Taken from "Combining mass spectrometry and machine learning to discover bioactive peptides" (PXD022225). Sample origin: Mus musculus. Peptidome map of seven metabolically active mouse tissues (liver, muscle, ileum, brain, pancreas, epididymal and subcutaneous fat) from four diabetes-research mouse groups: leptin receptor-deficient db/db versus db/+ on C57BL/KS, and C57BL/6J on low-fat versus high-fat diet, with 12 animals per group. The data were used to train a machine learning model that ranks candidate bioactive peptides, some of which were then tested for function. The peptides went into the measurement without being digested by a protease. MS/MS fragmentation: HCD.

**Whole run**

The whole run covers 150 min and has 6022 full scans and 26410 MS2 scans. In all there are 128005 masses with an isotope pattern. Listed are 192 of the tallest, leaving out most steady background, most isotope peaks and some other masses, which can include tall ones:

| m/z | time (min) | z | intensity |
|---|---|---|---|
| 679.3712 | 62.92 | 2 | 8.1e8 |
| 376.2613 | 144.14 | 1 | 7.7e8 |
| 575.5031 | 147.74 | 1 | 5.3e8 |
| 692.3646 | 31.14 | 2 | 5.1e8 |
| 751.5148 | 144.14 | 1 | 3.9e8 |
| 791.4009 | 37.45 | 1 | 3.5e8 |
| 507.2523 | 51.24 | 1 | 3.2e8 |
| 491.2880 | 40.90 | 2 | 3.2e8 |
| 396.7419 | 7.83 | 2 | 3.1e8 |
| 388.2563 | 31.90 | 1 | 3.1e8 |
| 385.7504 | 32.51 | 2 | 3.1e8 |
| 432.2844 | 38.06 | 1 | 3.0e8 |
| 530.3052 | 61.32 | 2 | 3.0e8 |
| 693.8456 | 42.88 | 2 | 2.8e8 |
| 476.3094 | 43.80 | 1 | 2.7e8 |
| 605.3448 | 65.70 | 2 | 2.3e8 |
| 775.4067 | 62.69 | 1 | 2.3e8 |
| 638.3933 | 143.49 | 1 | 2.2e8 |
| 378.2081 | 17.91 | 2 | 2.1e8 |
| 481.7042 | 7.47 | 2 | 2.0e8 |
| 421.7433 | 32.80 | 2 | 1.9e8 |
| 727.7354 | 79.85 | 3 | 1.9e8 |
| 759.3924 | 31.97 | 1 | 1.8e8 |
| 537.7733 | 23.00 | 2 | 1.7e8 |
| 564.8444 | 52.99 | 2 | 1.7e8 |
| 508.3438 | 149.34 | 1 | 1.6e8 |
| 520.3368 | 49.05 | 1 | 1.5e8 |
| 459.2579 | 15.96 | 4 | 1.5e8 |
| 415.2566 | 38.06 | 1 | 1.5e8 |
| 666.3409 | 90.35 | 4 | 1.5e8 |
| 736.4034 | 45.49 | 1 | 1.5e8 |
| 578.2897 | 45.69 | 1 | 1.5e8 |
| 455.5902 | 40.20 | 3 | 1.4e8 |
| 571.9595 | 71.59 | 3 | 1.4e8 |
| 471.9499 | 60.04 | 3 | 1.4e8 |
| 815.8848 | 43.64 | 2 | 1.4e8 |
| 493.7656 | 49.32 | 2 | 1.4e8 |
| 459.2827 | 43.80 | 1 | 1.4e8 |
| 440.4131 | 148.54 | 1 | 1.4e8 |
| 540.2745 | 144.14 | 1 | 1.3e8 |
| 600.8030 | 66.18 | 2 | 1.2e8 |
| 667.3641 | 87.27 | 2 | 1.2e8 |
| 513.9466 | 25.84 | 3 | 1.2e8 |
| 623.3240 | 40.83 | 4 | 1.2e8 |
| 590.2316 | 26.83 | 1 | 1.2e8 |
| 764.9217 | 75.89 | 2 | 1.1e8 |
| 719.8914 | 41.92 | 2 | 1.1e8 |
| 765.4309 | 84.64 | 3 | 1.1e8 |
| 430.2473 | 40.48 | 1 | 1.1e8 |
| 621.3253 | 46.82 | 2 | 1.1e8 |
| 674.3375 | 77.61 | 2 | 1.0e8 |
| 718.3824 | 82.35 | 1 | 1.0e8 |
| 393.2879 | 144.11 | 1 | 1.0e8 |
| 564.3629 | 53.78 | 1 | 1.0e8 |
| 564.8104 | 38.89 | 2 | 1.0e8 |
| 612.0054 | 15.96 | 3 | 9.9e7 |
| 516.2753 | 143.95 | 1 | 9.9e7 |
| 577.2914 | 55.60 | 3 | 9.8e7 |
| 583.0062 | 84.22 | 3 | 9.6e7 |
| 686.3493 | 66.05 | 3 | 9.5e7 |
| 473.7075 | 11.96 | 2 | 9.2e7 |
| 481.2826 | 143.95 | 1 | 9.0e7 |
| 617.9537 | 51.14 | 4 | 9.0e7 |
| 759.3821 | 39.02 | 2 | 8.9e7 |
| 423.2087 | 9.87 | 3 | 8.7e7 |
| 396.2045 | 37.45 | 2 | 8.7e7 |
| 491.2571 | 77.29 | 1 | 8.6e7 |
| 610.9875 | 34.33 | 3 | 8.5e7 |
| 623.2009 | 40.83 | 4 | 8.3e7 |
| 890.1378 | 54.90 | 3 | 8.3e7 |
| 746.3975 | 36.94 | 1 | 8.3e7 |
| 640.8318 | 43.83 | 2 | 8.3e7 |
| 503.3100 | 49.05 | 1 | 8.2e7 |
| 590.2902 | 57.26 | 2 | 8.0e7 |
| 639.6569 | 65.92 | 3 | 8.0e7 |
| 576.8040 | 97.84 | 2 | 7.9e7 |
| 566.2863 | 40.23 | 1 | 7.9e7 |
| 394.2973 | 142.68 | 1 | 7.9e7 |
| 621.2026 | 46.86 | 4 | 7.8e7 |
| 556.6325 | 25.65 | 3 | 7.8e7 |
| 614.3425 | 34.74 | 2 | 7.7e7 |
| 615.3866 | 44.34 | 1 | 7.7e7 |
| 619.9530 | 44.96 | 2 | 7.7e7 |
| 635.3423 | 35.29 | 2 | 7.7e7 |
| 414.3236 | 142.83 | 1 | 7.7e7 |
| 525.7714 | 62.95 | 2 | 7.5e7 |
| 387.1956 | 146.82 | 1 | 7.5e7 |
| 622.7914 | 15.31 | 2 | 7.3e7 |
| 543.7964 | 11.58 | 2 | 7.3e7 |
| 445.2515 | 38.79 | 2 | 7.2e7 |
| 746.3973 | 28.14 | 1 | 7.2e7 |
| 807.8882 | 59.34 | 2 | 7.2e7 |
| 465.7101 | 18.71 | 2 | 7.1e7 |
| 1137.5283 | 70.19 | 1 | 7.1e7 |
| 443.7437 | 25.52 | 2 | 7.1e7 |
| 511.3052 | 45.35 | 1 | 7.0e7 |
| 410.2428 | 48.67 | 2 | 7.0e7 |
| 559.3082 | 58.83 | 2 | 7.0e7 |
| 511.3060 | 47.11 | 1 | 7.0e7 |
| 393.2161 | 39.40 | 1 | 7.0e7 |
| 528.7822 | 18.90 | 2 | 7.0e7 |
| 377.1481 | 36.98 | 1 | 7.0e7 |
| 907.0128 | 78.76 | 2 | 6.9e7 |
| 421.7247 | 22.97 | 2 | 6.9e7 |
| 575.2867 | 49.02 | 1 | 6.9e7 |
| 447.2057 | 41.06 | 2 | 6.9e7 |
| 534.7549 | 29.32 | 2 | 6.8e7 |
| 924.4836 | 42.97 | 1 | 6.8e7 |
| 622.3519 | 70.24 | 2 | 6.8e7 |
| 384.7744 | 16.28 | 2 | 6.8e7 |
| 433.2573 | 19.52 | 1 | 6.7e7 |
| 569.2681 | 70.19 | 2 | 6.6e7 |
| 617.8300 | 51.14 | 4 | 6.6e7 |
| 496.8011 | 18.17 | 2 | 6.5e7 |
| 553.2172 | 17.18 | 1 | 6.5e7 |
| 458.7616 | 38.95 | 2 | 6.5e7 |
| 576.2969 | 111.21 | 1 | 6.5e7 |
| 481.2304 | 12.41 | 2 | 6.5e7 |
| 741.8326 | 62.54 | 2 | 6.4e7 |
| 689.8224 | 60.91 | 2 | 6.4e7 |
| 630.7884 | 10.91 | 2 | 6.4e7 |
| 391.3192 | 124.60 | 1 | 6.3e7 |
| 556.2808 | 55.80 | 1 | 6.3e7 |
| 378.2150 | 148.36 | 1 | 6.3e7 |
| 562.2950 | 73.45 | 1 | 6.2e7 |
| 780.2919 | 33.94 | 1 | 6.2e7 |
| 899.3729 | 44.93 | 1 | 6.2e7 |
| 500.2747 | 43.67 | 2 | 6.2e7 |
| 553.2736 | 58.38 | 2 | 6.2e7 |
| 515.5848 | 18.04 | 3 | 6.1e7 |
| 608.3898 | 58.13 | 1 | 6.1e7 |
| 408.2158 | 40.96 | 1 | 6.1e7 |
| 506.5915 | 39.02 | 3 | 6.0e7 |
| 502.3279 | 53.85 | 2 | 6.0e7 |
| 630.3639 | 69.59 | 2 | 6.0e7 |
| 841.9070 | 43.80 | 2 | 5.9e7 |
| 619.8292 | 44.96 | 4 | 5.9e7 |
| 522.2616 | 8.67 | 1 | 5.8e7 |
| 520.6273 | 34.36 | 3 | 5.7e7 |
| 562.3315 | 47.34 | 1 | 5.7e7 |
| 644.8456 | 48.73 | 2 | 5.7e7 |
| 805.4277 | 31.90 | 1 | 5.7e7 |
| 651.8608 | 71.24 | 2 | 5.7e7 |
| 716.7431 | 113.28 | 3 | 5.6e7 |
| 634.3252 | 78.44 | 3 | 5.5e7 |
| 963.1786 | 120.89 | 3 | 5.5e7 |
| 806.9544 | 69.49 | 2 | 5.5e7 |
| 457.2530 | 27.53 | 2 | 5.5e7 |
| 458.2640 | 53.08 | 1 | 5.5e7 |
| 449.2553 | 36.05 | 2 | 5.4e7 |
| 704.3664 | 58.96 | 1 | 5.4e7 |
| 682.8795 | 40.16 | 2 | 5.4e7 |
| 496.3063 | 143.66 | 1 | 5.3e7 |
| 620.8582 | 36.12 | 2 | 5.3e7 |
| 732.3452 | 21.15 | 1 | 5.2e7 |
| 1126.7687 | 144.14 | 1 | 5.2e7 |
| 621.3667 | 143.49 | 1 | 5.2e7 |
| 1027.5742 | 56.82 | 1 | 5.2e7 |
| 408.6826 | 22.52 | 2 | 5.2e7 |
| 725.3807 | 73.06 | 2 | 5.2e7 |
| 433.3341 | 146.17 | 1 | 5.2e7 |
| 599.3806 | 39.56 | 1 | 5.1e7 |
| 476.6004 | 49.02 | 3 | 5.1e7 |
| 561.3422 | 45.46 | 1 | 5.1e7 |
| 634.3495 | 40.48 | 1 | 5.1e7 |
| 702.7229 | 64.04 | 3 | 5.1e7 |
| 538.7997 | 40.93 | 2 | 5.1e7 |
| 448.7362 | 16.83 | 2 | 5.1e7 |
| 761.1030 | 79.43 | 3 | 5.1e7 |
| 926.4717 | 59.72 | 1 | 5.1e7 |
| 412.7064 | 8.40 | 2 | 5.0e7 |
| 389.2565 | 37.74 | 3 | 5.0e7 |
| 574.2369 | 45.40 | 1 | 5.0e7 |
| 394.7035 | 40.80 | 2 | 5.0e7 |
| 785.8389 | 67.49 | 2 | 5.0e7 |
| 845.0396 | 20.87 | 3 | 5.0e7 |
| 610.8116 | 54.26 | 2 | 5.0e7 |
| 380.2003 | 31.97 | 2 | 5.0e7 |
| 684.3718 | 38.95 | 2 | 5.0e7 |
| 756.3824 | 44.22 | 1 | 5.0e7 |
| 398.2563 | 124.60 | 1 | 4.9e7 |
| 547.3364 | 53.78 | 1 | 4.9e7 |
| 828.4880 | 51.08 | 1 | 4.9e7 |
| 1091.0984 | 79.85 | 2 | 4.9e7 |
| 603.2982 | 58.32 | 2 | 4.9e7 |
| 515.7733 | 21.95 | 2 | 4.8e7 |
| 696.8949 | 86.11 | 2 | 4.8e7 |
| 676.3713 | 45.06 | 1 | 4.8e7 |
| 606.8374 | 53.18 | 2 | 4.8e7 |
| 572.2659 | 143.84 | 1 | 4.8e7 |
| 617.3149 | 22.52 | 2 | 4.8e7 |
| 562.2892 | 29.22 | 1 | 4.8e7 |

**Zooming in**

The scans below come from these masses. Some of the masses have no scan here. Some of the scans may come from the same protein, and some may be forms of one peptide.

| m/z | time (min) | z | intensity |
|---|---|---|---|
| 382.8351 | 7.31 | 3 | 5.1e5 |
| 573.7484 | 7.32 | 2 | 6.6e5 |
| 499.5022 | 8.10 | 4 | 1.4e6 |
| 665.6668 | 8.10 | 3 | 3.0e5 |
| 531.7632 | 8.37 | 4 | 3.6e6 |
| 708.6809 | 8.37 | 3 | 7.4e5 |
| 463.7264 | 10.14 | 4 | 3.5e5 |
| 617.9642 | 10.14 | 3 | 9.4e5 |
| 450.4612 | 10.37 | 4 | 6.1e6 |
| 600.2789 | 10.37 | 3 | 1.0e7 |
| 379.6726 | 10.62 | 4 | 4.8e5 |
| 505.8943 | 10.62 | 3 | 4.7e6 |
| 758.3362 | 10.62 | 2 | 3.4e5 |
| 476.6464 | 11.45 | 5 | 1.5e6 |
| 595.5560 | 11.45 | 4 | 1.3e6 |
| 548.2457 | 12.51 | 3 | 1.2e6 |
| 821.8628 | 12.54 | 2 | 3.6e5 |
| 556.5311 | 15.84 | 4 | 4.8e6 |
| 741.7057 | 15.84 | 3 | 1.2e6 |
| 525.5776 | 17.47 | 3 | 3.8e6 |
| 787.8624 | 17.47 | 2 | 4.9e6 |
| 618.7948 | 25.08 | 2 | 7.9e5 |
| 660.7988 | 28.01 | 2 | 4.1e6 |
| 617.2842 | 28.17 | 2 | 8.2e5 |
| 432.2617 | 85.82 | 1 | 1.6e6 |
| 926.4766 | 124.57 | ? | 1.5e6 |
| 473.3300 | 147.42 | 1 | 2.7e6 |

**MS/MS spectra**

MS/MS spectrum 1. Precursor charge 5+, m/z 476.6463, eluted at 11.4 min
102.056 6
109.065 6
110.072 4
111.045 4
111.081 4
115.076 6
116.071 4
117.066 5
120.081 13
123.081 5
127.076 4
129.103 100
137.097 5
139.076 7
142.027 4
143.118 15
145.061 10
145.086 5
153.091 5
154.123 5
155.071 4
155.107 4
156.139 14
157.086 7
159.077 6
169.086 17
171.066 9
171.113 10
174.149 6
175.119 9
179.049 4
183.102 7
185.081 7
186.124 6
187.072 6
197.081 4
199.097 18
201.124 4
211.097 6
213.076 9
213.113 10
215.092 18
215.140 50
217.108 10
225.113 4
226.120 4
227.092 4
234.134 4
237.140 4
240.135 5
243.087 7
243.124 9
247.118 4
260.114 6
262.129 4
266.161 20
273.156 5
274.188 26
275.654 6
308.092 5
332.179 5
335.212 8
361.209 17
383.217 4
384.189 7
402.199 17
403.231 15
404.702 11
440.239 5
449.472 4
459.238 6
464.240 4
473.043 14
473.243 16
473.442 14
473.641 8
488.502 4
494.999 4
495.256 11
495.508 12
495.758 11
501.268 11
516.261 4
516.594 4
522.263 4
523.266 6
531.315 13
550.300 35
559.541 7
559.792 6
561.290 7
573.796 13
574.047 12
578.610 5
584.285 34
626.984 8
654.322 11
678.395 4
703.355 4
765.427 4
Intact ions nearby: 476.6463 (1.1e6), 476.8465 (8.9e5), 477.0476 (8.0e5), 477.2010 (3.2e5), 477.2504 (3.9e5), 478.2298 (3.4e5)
Fragment ions: 102.056 is imm. E; 117.066 is a2; 120.081 is imm. F; 145.061 is b2; 175.119 is y1; 273.156 is b3; 274.188 is y2; 275.654 is y4^2; 383.217 is y6^2; 384.189 is b4-18; 402.199 is b4; 403.231 is y3; 440.239 is y7^2; 459.238 is y20^5; 473.043 is prec-18^5; 473.243 is prec-17^5; 473.442 is prec-17^5 13C; 473.641 is prec-17^5 13C2; 495.758 is y8-17^2; 501.268 is b5; 522.263 is y13^3; 550.300 is y4; 561.290 is y9^2; 584.285 is y15^3; 626.984 is y16^3; 654.322 is y11^2; 678.395 is y5; 765.427 is y6
Top candidate: SGKEVKGEEKGENQNSKFEVR
Estimated probability: 0.99
Other possibilities: none close
Source protein: Secretogranin-1 (Chgb, P16014)

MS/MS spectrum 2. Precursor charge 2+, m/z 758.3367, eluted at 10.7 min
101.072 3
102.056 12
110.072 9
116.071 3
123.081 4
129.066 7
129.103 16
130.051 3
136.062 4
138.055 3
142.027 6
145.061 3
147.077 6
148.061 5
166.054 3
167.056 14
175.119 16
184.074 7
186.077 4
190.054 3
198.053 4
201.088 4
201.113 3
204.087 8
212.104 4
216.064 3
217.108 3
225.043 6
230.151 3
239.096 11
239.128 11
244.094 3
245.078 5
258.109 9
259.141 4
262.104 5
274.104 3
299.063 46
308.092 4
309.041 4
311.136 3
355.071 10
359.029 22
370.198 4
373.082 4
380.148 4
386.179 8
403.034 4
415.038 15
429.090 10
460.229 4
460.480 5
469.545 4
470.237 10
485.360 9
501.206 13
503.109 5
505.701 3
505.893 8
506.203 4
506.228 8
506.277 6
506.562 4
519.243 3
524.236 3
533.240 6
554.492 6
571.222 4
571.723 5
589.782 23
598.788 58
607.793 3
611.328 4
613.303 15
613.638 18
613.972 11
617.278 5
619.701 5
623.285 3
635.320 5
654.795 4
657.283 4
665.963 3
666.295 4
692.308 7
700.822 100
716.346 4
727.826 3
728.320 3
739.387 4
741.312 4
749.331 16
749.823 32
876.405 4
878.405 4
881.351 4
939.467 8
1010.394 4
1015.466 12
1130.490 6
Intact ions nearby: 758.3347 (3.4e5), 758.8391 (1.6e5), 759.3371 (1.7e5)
Fragment ions: 102.056 is imm. E; 110.072 is imm. H; 175.119 is y1; 259.141 is y2-17; 386.179 is b3; 501.206 is b4; 505.701 is b8^2; 506.203 is b8^2 13C; 506.277 is y4; 571.222 is b9^2; 571.723 is b9^2 13C; 635.320 is y5; 692.308 is y11-17^2; 700.822 is y11^2; 749.331 is prec-18^2; 749.823 is prec-17^2; 878.405 is y7; 881.351 is b7; 1010.394 is b8; 1015.466 is y8; 1130.490 is y9
Top candidate: DNRDHNEEMVTR
Estimated probability: 0.99
Other possibilities: none close
Source protein: Secretogranin-1 (Chgb, P16014)

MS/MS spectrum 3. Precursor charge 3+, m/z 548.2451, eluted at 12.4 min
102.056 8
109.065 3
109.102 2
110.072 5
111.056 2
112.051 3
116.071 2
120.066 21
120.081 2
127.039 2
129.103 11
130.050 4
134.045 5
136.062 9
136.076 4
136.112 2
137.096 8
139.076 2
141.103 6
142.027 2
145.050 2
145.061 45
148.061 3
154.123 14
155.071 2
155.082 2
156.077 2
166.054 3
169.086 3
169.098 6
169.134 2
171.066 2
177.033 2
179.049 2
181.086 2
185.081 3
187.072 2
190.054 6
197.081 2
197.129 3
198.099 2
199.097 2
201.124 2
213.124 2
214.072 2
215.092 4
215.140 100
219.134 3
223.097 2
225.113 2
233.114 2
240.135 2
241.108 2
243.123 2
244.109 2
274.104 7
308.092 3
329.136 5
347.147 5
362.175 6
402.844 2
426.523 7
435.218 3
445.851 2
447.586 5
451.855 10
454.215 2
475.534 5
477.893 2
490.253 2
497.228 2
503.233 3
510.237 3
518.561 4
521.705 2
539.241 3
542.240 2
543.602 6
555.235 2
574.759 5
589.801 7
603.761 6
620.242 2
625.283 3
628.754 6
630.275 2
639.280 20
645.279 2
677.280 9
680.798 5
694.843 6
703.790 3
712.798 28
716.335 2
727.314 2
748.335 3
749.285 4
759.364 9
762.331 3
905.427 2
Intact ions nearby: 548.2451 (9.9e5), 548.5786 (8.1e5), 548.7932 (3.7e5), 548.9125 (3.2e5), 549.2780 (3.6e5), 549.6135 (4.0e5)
Fragment ions: 102.056 is y1-18; 110.072 is imm. H; 120.066 is y1; 141.103 is a2; 169.098 is b2; 201.124 is y2-18; 219.134 is y2; 510.237 is b9^2; 542.240 is prec-18^3; 574.759 is b10^2; 630.275 is b11-18^2; 639.280 is b11^2; 703.790 is b12-18^2; 712.798 is b12^2; 762.331 is b13^2; 905.427 is b8
Top candidate: APVDNRDHNEEM[+15.9949]VT
Estimated probability: 0.99
Other possibilities: none close
Source protein: Secretogranin-1 (Chgb, P16014)

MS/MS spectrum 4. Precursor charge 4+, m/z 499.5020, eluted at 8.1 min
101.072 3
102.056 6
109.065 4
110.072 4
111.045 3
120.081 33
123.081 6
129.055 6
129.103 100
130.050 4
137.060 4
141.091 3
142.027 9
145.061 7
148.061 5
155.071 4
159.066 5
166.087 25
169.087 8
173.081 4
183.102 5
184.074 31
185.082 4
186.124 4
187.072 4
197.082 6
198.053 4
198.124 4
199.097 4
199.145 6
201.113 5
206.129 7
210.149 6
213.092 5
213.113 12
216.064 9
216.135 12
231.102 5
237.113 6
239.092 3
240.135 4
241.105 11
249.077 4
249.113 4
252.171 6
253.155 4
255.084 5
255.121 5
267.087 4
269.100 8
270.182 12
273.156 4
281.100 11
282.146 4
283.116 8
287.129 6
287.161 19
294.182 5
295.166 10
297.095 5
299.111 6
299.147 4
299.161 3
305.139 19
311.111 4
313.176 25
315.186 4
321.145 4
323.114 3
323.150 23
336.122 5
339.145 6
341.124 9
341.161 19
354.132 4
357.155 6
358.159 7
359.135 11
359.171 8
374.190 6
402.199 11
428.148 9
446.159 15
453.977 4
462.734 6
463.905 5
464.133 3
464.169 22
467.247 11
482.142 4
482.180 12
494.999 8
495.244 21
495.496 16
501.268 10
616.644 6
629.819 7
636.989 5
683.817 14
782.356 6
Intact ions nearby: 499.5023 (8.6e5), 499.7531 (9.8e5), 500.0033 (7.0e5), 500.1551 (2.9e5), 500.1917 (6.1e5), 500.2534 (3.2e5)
Relative to scan 1, this peptide measures about 384.22 Da lighter. The peaks in common include scan 1's b2, b3, b4 and b5. Moved by the same mass: scan 1's y4 to 166.087 (y1 here), y5 to 294.182 (y2 here).
Fragment ions: 101.072 is imm. Q; 102.056 is imm. E; 120.081 is imm. F; 145.061 is b2; 166.087 is y1; 273.156 is b3; 294.182 is y2; 315.186 is b6^2; 402.199 is b4; 494.999 is prec-18^4; 495.244 is prec-17^4; 495.496 is prec-17^4 13C; 501.268 is b5; 629.819 is b12^2; 683.817 is y12^2
Top candidate: SGKEVKGEEKGENQNSKF
Estimated probability: 0.90
Other possibilities: none close
Source protein: Secretogranin-1 (Chgb, P16014)

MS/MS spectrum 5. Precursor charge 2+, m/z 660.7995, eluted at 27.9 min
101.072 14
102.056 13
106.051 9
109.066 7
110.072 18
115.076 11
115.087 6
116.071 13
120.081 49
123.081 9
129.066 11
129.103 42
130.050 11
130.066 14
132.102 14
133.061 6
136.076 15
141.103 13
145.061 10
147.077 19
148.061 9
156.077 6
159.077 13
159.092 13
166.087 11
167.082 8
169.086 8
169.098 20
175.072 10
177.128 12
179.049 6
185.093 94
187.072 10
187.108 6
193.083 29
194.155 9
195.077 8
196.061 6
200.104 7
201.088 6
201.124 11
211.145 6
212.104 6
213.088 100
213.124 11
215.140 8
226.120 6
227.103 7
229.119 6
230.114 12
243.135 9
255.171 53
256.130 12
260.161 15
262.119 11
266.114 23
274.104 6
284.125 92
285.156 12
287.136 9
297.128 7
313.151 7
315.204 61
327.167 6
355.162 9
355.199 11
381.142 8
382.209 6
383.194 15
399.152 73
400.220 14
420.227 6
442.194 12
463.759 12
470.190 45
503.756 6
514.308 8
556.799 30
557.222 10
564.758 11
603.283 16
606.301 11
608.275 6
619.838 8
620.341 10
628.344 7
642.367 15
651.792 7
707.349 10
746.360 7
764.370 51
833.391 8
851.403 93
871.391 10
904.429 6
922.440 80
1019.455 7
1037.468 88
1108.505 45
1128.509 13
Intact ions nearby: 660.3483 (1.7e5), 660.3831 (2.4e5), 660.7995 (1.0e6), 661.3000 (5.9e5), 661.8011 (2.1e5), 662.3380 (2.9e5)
Fragment ions: 106.051 is y1; 141.103 is int. PA-28; 145.061 is int. SG; 159.077 is int. AS; 159.092 is imm. W; 169.098 is int. PA; 175.072 is y2-18; 185.093 is a2; 187.072 is int. AD; 193.083 is y2; 195.077 is b2-18; 213.088 is b2; 256.130 is a3; 266.114 is b3-18; 274.104 is int. DAS; 284.125 is b3; 355.162 is int. PADA; 381.142 is b4-18; 399.152 is b4; 442.194 is a5; 470.190 is b5; 557.222 is b6; 564.758 is b11^2; 603.283 is y12^2; 606.301 is y5; 608.275 is b12^2; 651.792 is prec-18^2; 707.349 is y6; 746.360 is y7-18; 764.370 is y7; 833.391 is y8-18; 851.403 is y8; 871.391 is b9; 904.429 is y9-18; 922.440 is y9; 1019.455 is y10-18; 1037.468 is y10; 1108.505 is y11; 1128.509 is b11
Top candidate: DPADASGTRWASS
Estimated probability: 0.99
Other possibilities: none close
Source protein: Secretogranin-1 (Chgb, P16014)

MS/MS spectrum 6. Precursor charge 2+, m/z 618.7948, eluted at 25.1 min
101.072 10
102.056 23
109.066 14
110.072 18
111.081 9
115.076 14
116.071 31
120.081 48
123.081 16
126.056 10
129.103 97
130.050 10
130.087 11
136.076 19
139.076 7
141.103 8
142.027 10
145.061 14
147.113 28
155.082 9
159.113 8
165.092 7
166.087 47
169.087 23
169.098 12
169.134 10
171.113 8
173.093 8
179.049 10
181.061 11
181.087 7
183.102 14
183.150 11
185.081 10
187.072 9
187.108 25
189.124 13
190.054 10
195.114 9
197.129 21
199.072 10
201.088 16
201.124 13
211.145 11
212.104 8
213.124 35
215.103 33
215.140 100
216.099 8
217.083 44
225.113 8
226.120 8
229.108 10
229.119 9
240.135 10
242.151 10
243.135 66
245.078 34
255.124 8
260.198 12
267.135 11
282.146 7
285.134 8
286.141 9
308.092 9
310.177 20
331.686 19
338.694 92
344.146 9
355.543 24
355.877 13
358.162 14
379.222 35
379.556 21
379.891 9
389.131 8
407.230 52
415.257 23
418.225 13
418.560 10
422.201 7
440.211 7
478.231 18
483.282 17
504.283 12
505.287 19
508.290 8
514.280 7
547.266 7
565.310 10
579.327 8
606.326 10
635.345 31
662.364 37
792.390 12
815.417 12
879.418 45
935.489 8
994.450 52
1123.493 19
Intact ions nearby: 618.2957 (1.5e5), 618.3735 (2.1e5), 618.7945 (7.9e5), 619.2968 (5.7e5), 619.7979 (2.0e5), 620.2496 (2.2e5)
Fragment ions: 102.056 is imm. E; 120.081 is imm. F; 166.087 is y1; 215.140 is a2; 243.135 is b2; 267.135 is y2; 358.162 is b3; 389.131 is int. EDSG; 440.211 is y8^2; 478.231 is y4; 606.326 is y5; 792.390 is y7; 879.418 is y8; 994.450 is y9; 1123.493 is y10
Top candidate: IEDSGEKPNTF
Estimated probability: 0.99
Other possibilities: none close
Source protein: Secretogranin-1 (Chgb, P16014)

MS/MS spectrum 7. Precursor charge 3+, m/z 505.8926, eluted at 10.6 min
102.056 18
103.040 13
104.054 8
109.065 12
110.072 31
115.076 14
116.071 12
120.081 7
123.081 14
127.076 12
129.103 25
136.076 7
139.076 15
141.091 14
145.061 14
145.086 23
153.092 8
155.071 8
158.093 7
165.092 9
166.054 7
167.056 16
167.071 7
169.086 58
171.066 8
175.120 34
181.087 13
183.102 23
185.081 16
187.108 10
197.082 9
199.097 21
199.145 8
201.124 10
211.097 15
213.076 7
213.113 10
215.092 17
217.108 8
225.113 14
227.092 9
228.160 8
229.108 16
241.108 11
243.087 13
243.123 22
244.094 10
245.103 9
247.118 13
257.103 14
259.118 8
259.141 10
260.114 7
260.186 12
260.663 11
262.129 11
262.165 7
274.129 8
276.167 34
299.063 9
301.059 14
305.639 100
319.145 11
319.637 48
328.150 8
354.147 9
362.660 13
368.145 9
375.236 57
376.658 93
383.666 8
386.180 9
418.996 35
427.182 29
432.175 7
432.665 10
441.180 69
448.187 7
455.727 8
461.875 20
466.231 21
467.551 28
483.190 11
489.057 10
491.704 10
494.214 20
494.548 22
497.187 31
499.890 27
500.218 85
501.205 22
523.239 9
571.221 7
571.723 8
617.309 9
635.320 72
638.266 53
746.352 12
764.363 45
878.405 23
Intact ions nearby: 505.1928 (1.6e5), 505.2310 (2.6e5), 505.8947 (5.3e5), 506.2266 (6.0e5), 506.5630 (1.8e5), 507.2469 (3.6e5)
The same neutral mass as scan 2, at another charge and at about the same time. Recurring here: that scan's b3, b4, b9^2, y1, y5 and y7.
Fragment ions: 102.056 is imm. E; 104.054 is imm. M; 110.072 is imm. H; 158.093 is y1-17; 175.120 is y1; 185.081 is b3-17^2; 201.124 is int. VT; 244.094 is int. NE; 259.141 is y2-17; 276.167 is y2; 319.637 is b5^2; 368.145 is b6-17^2; 375.236 is y3; 376.658 is b6^2; 386.180 is b3; 432.175 is b7-18^2; 432.665 is b7-17^2; 441.180 is b7^2; 467.551 is y11^3; 497.187 is b8-17^2; 499.890 is prec-18^3; 500.218 is prec-17^3; 501.205 is b4; 523.239 is int. NRDH; 571.221 is b9^2; 571.723 is b9^2 13C; 617.309 is y5-18; 635.320 is y5; 638.266 is b5; 746.352 is y6-18; 764.363 is y6; 878.405 is y7
Top candidate: DNRDHNEEMVTR
Estimated probability: 0.90
Other possibilities: none close
Source protein: Secretogranin-1 (Chgb, P16014)

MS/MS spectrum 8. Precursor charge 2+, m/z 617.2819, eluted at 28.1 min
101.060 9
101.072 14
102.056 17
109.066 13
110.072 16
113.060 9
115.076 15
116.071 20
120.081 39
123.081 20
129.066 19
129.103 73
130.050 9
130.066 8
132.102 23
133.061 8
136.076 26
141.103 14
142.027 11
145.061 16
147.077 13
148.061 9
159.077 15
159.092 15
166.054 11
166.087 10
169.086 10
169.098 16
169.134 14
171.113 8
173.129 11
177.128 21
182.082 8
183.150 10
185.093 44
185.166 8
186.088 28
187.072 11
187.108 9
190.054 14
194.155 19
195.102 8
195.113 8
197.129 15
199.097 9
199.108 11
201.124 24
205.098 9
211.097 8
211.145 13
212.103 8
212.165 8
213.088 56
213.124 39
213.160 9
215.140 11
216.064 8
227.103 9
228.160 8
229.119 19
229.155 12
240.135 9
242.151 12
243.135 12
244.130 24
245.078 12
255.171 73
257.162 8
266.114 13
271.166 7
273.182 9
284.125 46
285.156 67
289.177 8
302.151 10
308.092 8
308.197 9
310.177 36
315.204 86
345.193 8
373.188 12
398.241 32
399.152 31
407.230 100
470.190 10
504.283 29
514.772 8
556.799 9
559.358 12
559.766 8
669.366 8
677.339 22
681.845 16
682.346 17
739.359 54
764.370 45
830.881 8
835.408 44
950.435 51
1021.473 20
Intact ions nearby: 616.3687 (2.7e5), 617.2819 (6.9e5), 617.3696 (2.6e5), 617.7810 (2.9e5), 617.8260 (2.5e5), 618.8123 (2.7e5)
Relative to scan 5, this peptide measures about 87.04 Da lighter. Recurring here: scan 5's b2, b3, b4 and b5. Moved by the same mass: that scan's y7 to 677.339 (y6 here), y8 to 764.370 (y7 here), y9 to 835.408 (y8 here), y10 to 950.435 (y9 here), y11 to 1021.473 (y10 here).
Fragment ions: 159.077 is y2-18; 159.092 is imm. W; 185.093 is a2; 213.088 is b2; 266.114 is b3-18; 284.125 is b3; 399.152 is b4; 470.190 is b5; 559.766 is y11^2; 677.339 is y6; 764.370 is y7; 835.408 is y8; 950.435 is y9; 1021.473 is y10
Top candidate: DPADASGTRWAS
Estimated probability: 0.99
Other possibilities: none close
Source protein: Secretogranin-1 (Chgb, P16014)

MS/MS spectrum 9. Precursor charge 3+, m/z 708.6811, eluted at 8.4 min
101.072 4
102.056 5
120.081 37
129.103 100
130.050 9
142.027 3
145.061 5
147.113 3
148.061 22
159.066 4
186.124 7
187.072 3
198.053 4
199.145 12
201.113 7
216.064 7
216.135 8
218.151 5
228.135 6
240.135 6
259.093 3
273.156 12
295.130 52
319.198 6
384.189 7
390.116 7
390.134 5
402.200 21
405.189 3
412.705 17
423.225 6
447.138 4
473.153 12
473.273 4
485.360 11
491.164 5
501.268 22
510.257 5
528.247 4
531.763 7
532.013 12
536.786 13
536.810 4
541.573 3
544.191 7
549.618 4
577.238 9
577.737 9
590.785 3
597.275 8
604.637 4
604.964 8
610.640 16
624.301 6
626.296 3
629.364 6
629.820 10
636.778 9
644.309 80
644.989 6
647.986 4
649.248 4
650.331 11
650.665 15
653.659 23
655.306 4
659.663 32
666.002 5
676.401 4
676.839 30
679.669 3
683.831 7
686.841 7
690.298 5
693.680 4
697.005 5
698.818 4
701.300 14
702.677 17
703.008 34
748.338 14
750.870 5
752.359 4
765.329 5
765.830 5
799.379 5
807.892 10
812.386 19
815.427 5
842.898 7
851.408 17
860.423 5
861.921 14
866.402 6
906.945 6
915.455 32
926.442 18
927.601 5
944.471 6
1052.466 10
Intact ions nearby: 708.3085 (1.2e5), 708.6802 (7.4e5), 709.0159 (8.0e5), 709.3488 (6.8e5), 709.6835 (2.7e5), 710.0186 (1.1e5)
Relative to scan 4, the neutral mass is about 129.04 Da heavier. Recurring here: scan 4's b2, b3, b4, b5 and b12^2. Shifted by that mass, divided by the ion's charge: that scan's y1 to 295.130 (y2 here), y2 to 423.225 (y3 here), y12^2 to 748.338 (y13^2 here).
Fragment ions: 101.072 is imm. Q; 102.056 is imm. E; 120.081 is imm. F; 130.050 is y1-18; 145.061 is b2; 148.061 is y1; 186.124 is int. GK; 187.072 is int. GE; 216.135 is int. SK; 259.093 is int. EE; 273.156 is b3; 295.130 is y2; 384.189 is b4-18; 402.200 is b4; 423.225 is y3; 473.273 is a5; 501.268 is b5; 510.257 is y4; 536.786 is b10^2; 590.785 is y10^2; 624.301 is y5; 629.364 is b6; 629.820 is b12^2; 655.306 is y11^2; 679.669 is y18^3; 686.841 is b13^2; 702.677 is prec-18^3; 703.008 is prec-17^3; 748.338 is y13^2; 750.870 is b14^2; 752.359 is y6; 799.379 is b15-17^2; 807.892 is b15^2; 812.386 is y14^2; 815.427 is b8; 842.898 is b16-17^2; 851.408 is b16^2; 861.921 is y15^2; 866.402 is y7; 906.945 is b17-17^2; 915.455 is b17^2; 926.442 is y16^2; 944.471 is b9; 1052.466 is y9
Top candidate: SGKEVKGEEKGENQNSKFE
Estimated probability: 0.99
Other possibilities: none close
Source protein: Secretogranin-1 (Chgb, P16014)

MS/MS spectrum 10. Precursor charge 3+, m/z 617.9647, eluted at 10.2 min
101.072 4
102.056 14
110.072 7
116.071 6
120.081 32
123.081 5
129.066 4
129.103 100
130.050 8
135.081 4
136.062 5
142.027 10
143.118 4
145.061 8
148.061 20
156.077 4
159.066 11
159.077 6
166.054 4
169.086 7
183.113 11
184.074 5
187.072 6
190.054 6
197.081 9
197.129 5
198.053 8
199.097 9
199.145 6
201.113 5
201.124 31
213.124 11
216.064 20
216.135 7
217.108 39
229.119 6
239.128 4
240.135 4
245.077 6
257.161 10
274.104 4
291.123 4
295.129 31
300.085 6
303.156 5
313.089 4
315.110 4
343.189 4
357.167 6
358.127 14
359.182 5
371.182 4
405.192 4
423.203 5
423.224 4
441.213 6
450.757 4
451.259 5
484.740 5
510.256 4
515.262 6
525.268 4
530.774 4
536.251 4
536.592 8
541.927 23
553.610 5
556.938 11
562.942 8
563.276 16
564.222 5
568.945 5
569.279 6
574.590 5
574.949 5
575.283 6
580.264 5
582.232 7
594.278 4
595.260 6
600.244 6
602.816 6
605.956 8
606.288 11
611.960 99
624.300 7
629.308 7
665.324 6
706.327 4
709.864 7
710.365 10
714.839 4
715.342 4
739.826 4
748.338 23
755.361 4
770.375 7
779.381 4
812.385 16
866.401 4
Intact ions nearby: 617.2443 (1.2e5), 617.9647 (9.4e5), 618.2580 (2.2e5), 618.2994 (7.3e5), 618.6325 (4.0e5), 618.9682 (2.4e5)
Relative to scan 9, this peptide measures about 272.15 Da lighter. Shared peaks include scan 9's y1, y2, y3, y4, y5, y7, y13^2 and y14^2. Moved by the same mass, divided by the ion's charge: that scan's b5 to 229.119 (b2 here), b17^2 to 779.381 (b14^2 here).
Fragment ions: 101.072 is imm. Q; 102.056 is a1; 120.081 is imm. F; 130.050 is y1-18; 148.061 is y1; 201.124 is a2; 229.119 is b2; 295.129 is y2; 423.224 is y3; 484.740 is b9-18^2; 510.256 is y4; 525.268 is b5-18; 541.927 is y14^3; 574.949 is y15^3; 575.283 is y15^3 13C; 606.288 is y5-18; 611.960 is prec-18^3; 624.300 is y5; 706.327 is b13-18^2; 739.826 is y13-17^2; 748.338 is y13^2; 770.375 is b14-18^2; 779.381 is b14^2; 812.385 is y14^2; 866.401 is y7
Top candidate: EVKGEEKGENQNSKFE
Estimated probability: 0.99
Other possibilities: none close
Source protein: Secretogranin-1 (Chgb, P16014)

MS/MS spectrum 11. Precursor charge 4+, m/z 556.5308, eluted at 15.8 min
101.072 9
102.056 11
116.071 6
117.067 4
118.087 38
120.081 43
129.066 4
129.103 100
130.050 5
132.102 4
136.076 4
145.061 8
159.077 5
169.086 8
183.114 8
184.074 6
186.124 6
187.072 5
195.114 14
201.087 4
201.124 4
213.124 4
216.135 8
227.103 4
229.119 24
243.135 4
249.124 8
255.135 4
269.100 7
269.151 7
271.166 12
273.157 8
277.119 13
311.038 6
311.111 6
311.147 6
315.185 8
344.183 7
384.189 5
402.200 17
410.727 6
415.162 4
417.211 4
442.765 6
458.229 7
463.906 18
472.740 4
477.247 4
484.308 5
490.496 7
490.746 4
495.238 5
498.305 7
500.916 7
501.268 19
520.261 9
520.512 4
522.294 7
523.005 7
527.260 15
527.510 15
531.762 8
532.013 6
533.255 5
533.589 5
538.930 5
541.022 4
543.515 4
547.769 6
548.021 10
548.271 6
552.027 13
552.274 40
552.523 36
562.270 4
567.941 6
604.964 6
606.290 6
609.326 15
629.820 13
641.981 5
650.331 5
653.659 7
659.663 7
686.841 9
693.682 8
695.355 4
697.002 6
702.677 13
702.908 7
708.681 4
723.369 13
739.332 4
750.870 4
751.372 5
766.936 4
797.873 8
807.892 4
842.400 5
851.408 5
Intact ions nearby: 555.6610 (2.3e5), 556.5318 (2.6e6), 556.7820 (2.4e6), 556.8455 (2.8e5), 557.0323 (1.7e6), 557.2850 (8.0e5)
Relative to scan 9, this peptide measures about 99.07 Da heavier. Recurring here: that scan's b3, b4, b5, b12^2, b13^2, b14^2, b15^2 and b16^2. Shifted by that mass, divided by the ion's charge: that scan's y3 to 522.294 (y4 here), y4 to 609.326 (y5 here), y5 to 723.369 (y6 here), y13^2 to 797.873 (y14^2 here).
Fragment ions: 101.072 is imm. Q; 102.056 is imm. E; 117.067 is a2; 118.087 is y1; 120.081 is imm. F; 145.061 is b2; 159.077 is int. GE-28; 186.124 is int. GK; 187.072 is int. GE; 216.135 is int. SK; 229.119 is y2-18; 249.124 is int. FE-28; 273.157 is b3; 277.119 is int. FE; 315.185 is b6^2; 384.189 is b4-18; 402.200 is b4; 417.211 is y7-18^2; 458.229 is b13^3; 472.740 is b9^2; 477.247 is int. NSKF; 500.916 is b14^3; 501.268 is b5; 522.294 is y4; 538.930 is b15^3; 552.027 is prec-18^4; 552.274 is prec-17^4; 552.523 is prec-17^4 13C; 567.941 is b16^3; 609.326 is y5; 629.820 is b12^2; 659.663 is b18^3; 686.841 is b13^2; 693.682 is y18^3; 702.677 is b19^3; 723.369 is y6; 750.870 is b14^2; 751.372 is b14^2 13C; 797.873 is y14^2; 807.892 is b15^2; 842.400 is b16-18^2; 851.408 is b16^2
Top candidate: SGKEVKGEEKGENQNSKFEV
Estimated probability: 0.99
Other possibilities: none close
Source protein: Secretogranin-1 (Chgb, P16014)

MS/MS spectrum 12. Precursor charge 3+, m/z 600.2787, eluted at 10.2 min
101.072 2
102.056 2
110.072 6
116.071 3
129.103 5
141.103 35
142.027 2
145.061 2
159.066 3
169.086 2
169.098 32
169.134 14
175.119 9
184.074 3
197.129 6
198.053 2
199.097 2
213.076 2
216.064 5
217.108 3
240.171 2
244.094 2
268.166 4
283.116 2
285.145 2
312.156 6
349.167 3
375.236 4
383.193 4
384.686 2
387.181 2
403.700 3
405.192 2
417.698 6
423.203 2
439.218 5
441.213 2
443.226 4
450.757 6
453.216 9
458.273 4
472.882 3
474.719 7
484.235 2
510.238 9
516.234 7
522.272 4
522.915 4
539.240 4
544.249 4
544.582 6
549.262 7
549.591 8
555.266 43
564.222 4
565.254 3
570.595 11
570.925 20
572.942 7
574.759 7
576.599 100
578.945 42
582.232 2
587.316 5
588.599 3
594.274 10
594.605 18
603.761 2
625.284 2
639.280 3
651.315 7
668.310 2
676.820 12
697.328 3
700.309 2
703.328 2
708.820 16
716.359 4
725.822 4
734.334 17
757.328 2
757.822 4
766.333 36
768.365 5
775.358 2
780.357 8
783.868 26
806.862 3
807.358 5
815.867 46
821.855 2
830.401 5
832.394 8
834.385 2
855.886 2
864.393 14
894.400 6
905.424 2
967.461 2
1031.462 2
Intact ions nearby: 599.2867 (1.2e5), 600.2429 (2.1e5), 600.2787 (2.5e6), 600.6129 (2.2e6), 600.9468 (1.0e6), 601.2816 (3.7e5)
Compared with scan 3, this peptide measures about 156.10 Da heavier. Recurring here: that scan's b2, b8, b9^2, b10^2 and b11^2. Shifted by that mass: scan 3's y2 to 375.236 (y3 here).
Fragment ions: 102.056 is imm. E; 110.072 is imm. H; 141.103 is a2; 169.098 is b2; 169.134 is int. PV-28; 175.119 is y1; 197.129 is int. PV; 240.171 is a3; 244.094 is int. NE; 268.166 is b3; 312.156 is int. PVD; 375.236 is y3; 383.193 is b4; 384.686 is b7^2; 453.216 is b8^2; 458.273 is y4-64; 484.235 is y8-64^2; 510.238 is b9^2; 516.234 is y8^2; 522.272 is y4; 544.249 is y13^3; 544.582 is y13^3 13C; 574.759 is b10^2; 576.599 is y14^3; 578.945 is prec-64^3; 587.316 is y5-64; 594.274 is prec-18^3; 594.605 is prec-17^3; 639.280 is b11^2; 651.315 is y5; 676.820 is y11-64^2; 697.328 is int. PVDNRD; 700.309 is y11-17^2; 708.820 is y11^2; 716.359 is y6-64; 734.334 is y12-64^2; 757.328 is y12-18^2; 757.822 is y12-17^2; 766.333 is y12^2; 768.365 is b7; 780.357 is y6; 783.868 is y13-64^2; 806.862 is y13-18^2; 807.358 is y13-17^2; 815.867 is y13^2; 830.401 is y7-64; 832.394 is y14-64^2; 855.886 is y14-17^2; 864.393 is y14^2; 894.400 is y7; 905.424 is b8; 967.461 is y8-64; 1031.462 is y8
Top candidate: APVDNRDHNEEM[+15.9949]VTR
Estimated probability: 0.99
Other possibilities: none close
Source protein: Secretogranin-1 (Chgb, P16014)

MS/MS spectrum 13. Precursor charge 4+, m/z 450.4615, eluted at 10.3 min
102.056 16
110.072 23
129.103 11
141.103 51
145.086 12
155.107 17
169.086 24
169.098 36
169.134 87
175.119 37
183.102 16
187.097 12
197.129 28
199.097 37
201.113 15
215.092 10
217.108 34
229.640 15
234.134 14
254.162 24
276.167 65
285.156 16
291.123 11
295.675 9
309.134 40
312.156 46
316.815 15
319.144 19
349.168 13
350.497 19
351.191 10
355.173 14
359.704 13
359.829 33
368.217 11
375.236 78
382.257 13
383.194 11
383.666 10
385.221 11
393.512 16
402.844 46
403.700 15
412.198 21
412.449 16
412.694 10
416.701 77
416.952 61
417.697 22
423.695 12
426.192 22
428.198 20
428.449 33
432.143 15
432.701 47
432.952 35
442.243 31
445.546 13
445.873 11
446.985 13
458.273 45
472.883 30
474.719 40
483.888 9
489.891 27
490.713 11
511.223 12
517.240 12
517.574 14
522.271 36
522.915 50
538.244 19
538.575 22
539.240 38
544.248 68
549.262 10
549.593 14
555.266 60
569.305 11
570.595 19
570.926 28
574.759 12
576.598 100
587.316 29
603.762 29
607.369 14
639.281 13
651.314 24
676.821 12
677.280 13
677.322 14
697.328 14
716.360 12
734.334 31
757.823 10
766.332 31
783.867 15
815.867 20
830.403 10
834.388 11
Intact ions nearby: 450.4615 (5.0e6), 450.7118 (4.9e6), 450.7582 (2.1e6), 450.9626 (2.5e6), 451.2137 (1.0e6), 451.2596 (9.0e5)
The same neutral mass as scan 12, in a different charge state and at about the same time. The peaks in common include scan 12's y1, y3, y4, y5, y12^2, y13^2, y13^3 and y14^3.
Fragment ions: 102.056 is imm. E; 110.072 is imm. H; 141.103 is a2; 169.098 is b2; 175.119 is y1; 276.167 is y2; 312.156 is int. PVD; 375.236 is y3; 383.194 is b4; 432.701 is y14^4; 432.952 is y14^4 13C; 458.273 is y4-64; 472.883 is y11^3; 511.223 is y12^3; 522.271 is y4; 544.248 is y13^3; 574.759 is b10^2; 576.598 is y14^3; 587.316 is y5-64; 639.281 is b11^2; 651.314 is y5; 697.328 is int. PVDNRD; 716.360 is y6-64; 734.334 is y12-64^2; 757.823 is y12-17^2; 766.332 is y12^2; 783.867 is y13-64^2; 815.867 is y13^2; 830.403 is y7-64
Top candidate: APVDNRDHNEEM[+15.9949]VTR
Estimated probability: 0.99
Other possibilities: none close
Source protein: Secretogranin-1 (Chgb, P16014)

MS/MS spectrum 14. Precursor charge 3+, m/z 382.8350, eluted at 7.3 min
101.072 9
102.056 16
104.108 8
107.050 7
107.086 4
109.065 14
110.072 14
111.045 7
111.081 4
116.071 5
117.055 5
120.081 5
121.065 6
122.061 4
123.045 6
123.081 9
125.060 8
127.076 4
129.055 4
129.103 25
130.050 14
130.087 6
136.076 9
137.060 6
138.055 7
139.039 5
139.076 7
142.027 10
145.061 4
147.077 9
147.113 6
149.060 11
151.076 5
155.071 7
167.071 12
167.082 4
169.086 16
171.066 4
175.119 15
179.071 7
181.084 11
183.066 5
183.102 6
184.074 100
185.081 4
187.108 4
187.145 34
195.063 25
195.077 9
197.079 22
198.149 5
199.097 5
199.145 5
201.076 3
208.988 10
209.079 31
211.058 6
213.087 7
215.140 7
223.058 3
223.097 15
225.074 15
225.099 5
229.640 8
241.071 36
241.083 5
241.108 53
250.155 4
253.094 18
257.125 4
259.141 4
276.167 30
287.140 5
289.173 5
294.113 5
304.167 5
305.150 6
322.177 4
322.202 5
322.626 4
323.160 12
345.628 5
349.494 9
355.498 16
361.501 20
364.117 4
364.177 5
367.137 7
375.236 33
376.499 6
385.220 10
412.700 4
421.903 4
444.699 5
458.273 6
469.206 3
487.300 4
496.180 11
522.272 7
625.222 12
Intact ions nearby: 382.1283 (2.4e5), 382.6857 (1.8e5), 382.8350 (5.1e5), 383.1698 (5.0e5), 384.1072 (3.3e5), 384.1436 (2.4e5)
Against scan 12, this peptide measures about 652.33 Da lighter. The peaks in common include scan 12's y1, y3 and y4. Moved by the same mass, divided by the ion's charge: that scan's b8 to 253.094 (b2 here), b9^2 to 184.074 (b3^2 here).
Fragment ions: 102.056 is imm. E; 110.072 is imm. H; 175.119 is y1; 184.074 is b3^2; 225.099 is a2; 253.094 is b2; 259.141 is y2-17; 276.167 is y2; 361.501 is prec-64^3; 367.137 is b3; 375.236 is y3; 458.273 is y4-64; 496.180 is b4; 522.272 is y4; 625.222 is b5
Top candidate: DHNEEM[+15.9949]VTR
Estimated probability: 0.99
Other possibilities: none close
Source protein: Secretogranin-1 (Chgb, P16014)

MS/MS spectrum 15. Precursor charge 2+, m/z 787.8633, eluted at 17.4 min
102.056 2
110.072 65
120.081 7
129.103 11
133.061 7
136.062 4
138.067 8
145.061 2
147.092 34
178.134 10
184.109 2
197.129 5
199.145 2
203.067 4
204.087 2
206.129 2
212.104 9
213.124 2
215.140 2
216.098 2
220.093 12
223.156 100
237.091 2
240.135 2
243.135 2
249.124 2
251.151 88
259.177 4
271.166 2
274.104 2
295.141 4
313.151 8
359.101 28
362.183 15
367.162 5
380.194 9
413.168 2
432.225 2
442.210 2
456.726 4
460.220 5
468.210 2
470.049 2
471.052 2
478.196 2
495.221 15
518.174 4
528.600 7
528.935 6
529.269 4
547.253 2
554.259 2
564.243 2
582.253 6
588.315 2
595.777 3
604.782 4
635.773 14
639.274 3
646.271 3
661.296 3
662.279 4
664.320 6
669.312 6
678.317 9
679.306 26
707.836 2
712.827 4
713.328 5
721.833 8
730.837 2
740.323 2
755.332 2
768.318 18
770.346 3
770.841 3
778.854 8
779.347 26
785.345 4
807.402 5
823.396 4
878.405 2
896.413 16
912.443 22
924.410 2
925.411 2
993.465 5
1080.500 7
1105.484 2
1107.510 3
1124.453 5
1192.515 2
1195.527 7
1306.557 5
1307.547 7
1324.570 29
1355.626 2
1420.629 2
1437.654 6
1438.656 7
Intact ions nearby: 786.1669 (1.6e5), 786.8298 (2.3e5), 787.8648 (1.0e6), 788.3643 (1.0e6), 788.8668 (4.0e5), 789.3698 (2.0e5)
Fragment ions: 102.056 is imm. E; 110.072 is imm. H; 120.081 is imm. F; 133.061 is y1; 145.061 is int. SG; 184.109 is int. PN-28; 203.067 is y2-17; 212.104 is int. PN; 215.140 is int. IE-28; 216.098 is int. NT; 220.093 is y2; 223.156 is a2; 243.135 is int. IE; 249.124 is int. TF; 251.151 is b2; 274.104 is int. SGE; 295.141 is int. PNT-18; 313.151 is int. PNT; 362.183 is b3-18; 367.162 is y3; 380.194 is b3; 460.220 is int. PNTF; 468.210 is y4; 495.221 is b4; 547.253 is int. PNTFS; 554.259 is b10^2; 564.243 is b5-18; 582.253 is b5; 595.777 is b11-18^2; 604.782 is b11^2; 639.274 is b6; 661.296 is y6-18; 662.279 is y6-17; 669.312 is b12-18^2; 678.317 is b12^2; 679.306 is y6; 712.827 is b13-18^2; 713.328 is b13-18^2 13C; 721.833 is b13^2; 740.323 is a7; 768.318 is b7; 778.854 is prec-18^2; 779.347 is prec-17^2; 807.402 is y7; 878.405 is b8-18; 896.413 is b8; 993.465 is b9; 1080.500 is y10; 1107.510 is b10; 1195.527 is y11; 1306.557 is y12-18; 1307.547 is y12-17; 1324.570 is y12; 1355.626 is b12; 1420.629 is y13-17; 1437.654 is y13; 1438.656 is y13 13C
Top candidate: HIEDSGEKPNTFSN
Estimated probability: 0.99
Other possibilities: none close
Source protein: Secretogranin-1 (Chgb, P16014)

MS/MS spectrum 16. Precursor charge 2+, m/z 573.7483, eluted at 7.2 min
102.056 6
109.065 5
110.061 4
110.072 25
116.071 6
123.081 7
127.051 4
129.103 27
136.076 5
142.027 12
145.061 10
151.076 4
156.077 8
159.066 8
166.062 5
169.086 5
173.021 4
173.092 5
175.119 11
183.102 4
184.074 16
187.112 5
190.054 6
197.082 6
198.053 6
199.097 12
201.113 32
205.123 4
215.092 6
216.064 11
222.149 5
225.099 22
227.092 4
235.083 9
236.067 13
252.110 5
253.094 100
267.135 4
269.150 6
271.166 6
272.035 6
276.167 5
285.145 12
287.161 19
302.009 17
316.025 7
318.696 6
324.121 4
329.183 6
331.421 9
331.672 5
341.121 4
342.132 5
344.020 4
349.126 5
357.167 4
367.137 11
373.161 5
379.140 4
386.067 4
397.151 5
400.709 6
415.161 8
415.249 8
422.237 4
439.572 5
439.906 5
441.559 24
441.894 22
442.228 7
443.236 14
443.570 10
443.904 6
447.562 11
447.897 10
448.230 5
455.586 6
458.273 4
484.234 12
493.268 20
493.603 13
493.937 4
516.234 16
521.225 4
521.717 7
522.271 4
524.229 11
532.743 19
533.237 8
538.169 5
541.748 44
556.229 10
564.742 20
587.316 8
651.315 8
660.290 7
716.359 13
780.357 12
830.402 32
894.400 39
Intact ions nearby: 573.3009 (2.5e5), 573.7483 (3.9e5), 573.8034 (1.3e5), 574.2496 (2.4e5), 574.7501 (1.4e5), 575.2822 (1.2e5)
The same neutral mass as scan 14, in a different charge state and at about the same time. Recurring here: scan 14's b2, b3, y1, y2 and y4.
Fragment ions: 102.056 is imm. E; 110.072 is imm. H; 175.119 is y1; 225.099 is a2; 235.083 is b2-18; 253.094 is b2; 276.167 is y2; 349.126 is b3-18; 367.137 is b3; 458.273 is y4-64; 484.234 is y8-64^2; 516.234 is y8^2; 522.271 is y4; 541.748 is prec-64^2; 564.742 is prec-18^2; 587.316 is y5-64; 651.315 is y5; 716.359 is y6-64; 780.357 is y6; 830.402 is y7-64; 894.400 is y7
Top candidate: DHNEEM[+15.9949]VTR
Estimated probability: 0.99
Other possibilities: none close
Source protein: Secretogranin-1 (Chgb, P16014)

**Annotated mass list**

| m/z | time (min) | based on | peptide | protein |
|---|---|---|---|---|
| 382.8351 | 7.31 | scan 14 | DHNEEM[+15.9949]VTR | Chgb |
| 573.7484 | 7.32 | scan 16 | DHNEEM[+15.9949]VTR | Chgb |
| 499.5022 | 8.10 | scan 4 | SGKEVKGEEKGENQNSKF | Chgb |
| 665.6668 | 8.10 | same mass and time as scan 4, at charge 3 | SGKEVKGEEKGENQNSKF | Chgb |
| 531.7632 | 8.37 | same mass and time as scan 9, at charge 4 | SGKEVKGEEKGENQNSKFE | Chgb |
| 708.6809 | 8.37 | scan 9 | SGKEVKGEEKGENQNSKFE | Chgb |
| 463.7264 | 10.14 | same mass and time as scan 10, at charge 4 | EVKGEEKGENQNSKFE | Chgb |
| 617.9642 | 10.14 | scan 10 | EVKGEEKGENQNSKFE | Chgb |
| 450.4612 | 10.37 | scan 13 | APVDNRDHNEEM[+15.9949]VTR | Chgb |
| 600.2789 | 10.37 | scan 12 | APVDNRDHNEEM[+15.9949]VTR | Chgb |
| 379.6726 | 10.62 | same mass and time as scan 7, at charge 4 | DNRDHNEEMVTR | Chgb |
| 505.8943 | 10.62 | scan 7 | DNRDHNEEMVTR | Chgb |
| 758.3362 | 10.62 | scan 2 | DNRDHNEEMVTR | Chgb |
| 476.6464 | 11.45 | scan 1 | SGKEVKGEEKGENQNSKFEVR | Chgb |
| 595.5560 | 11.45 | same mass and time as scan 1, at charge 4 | SGKEVKGEEKGENQNSKFEVR | Chgb |
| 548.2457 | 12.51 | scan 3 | APVDNRDHNEEM[+15.9949]VT | Chgb |
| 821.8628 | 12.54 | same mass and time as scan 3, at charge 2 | APVDNRDHNEEM[+15.9949]VT | Chgb |
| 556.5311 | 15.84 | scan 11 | SGKEVKGEEKGENQNSKFEV | Chgb |
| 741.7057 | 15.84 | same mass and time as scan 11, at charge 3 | SGKEVKGEEKGENQNSKFEV | Chgb |
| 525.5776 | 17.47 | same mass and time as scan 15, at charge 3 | HIEDSGEKPNTFSN | Chgb |
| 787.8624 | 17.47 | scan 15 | HIEDSGEKPNTFSN | Chgb |
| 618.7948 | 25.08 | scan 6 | IEDSGEKPNTF | Chgb |
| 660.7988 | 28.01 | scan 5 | DPADASGTRWASS | Chgb |
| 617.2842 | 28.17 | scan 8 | DPADASGTRWAS | Chgb |
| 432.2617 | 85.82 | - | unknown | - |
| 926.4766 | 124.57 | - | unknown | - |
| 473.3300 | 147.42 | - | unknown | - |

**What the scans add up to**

- Scans 1, 2, 3, 4, 5, 6, 7, 8, 9, 10, 11, 12, 13, 14, 15 and 16: 13 peptides of Secretogranin-1 (Chgb, P16014). These scans cover residues 21-35, 64-84, 88-100 and 186-199 of its 677 residues.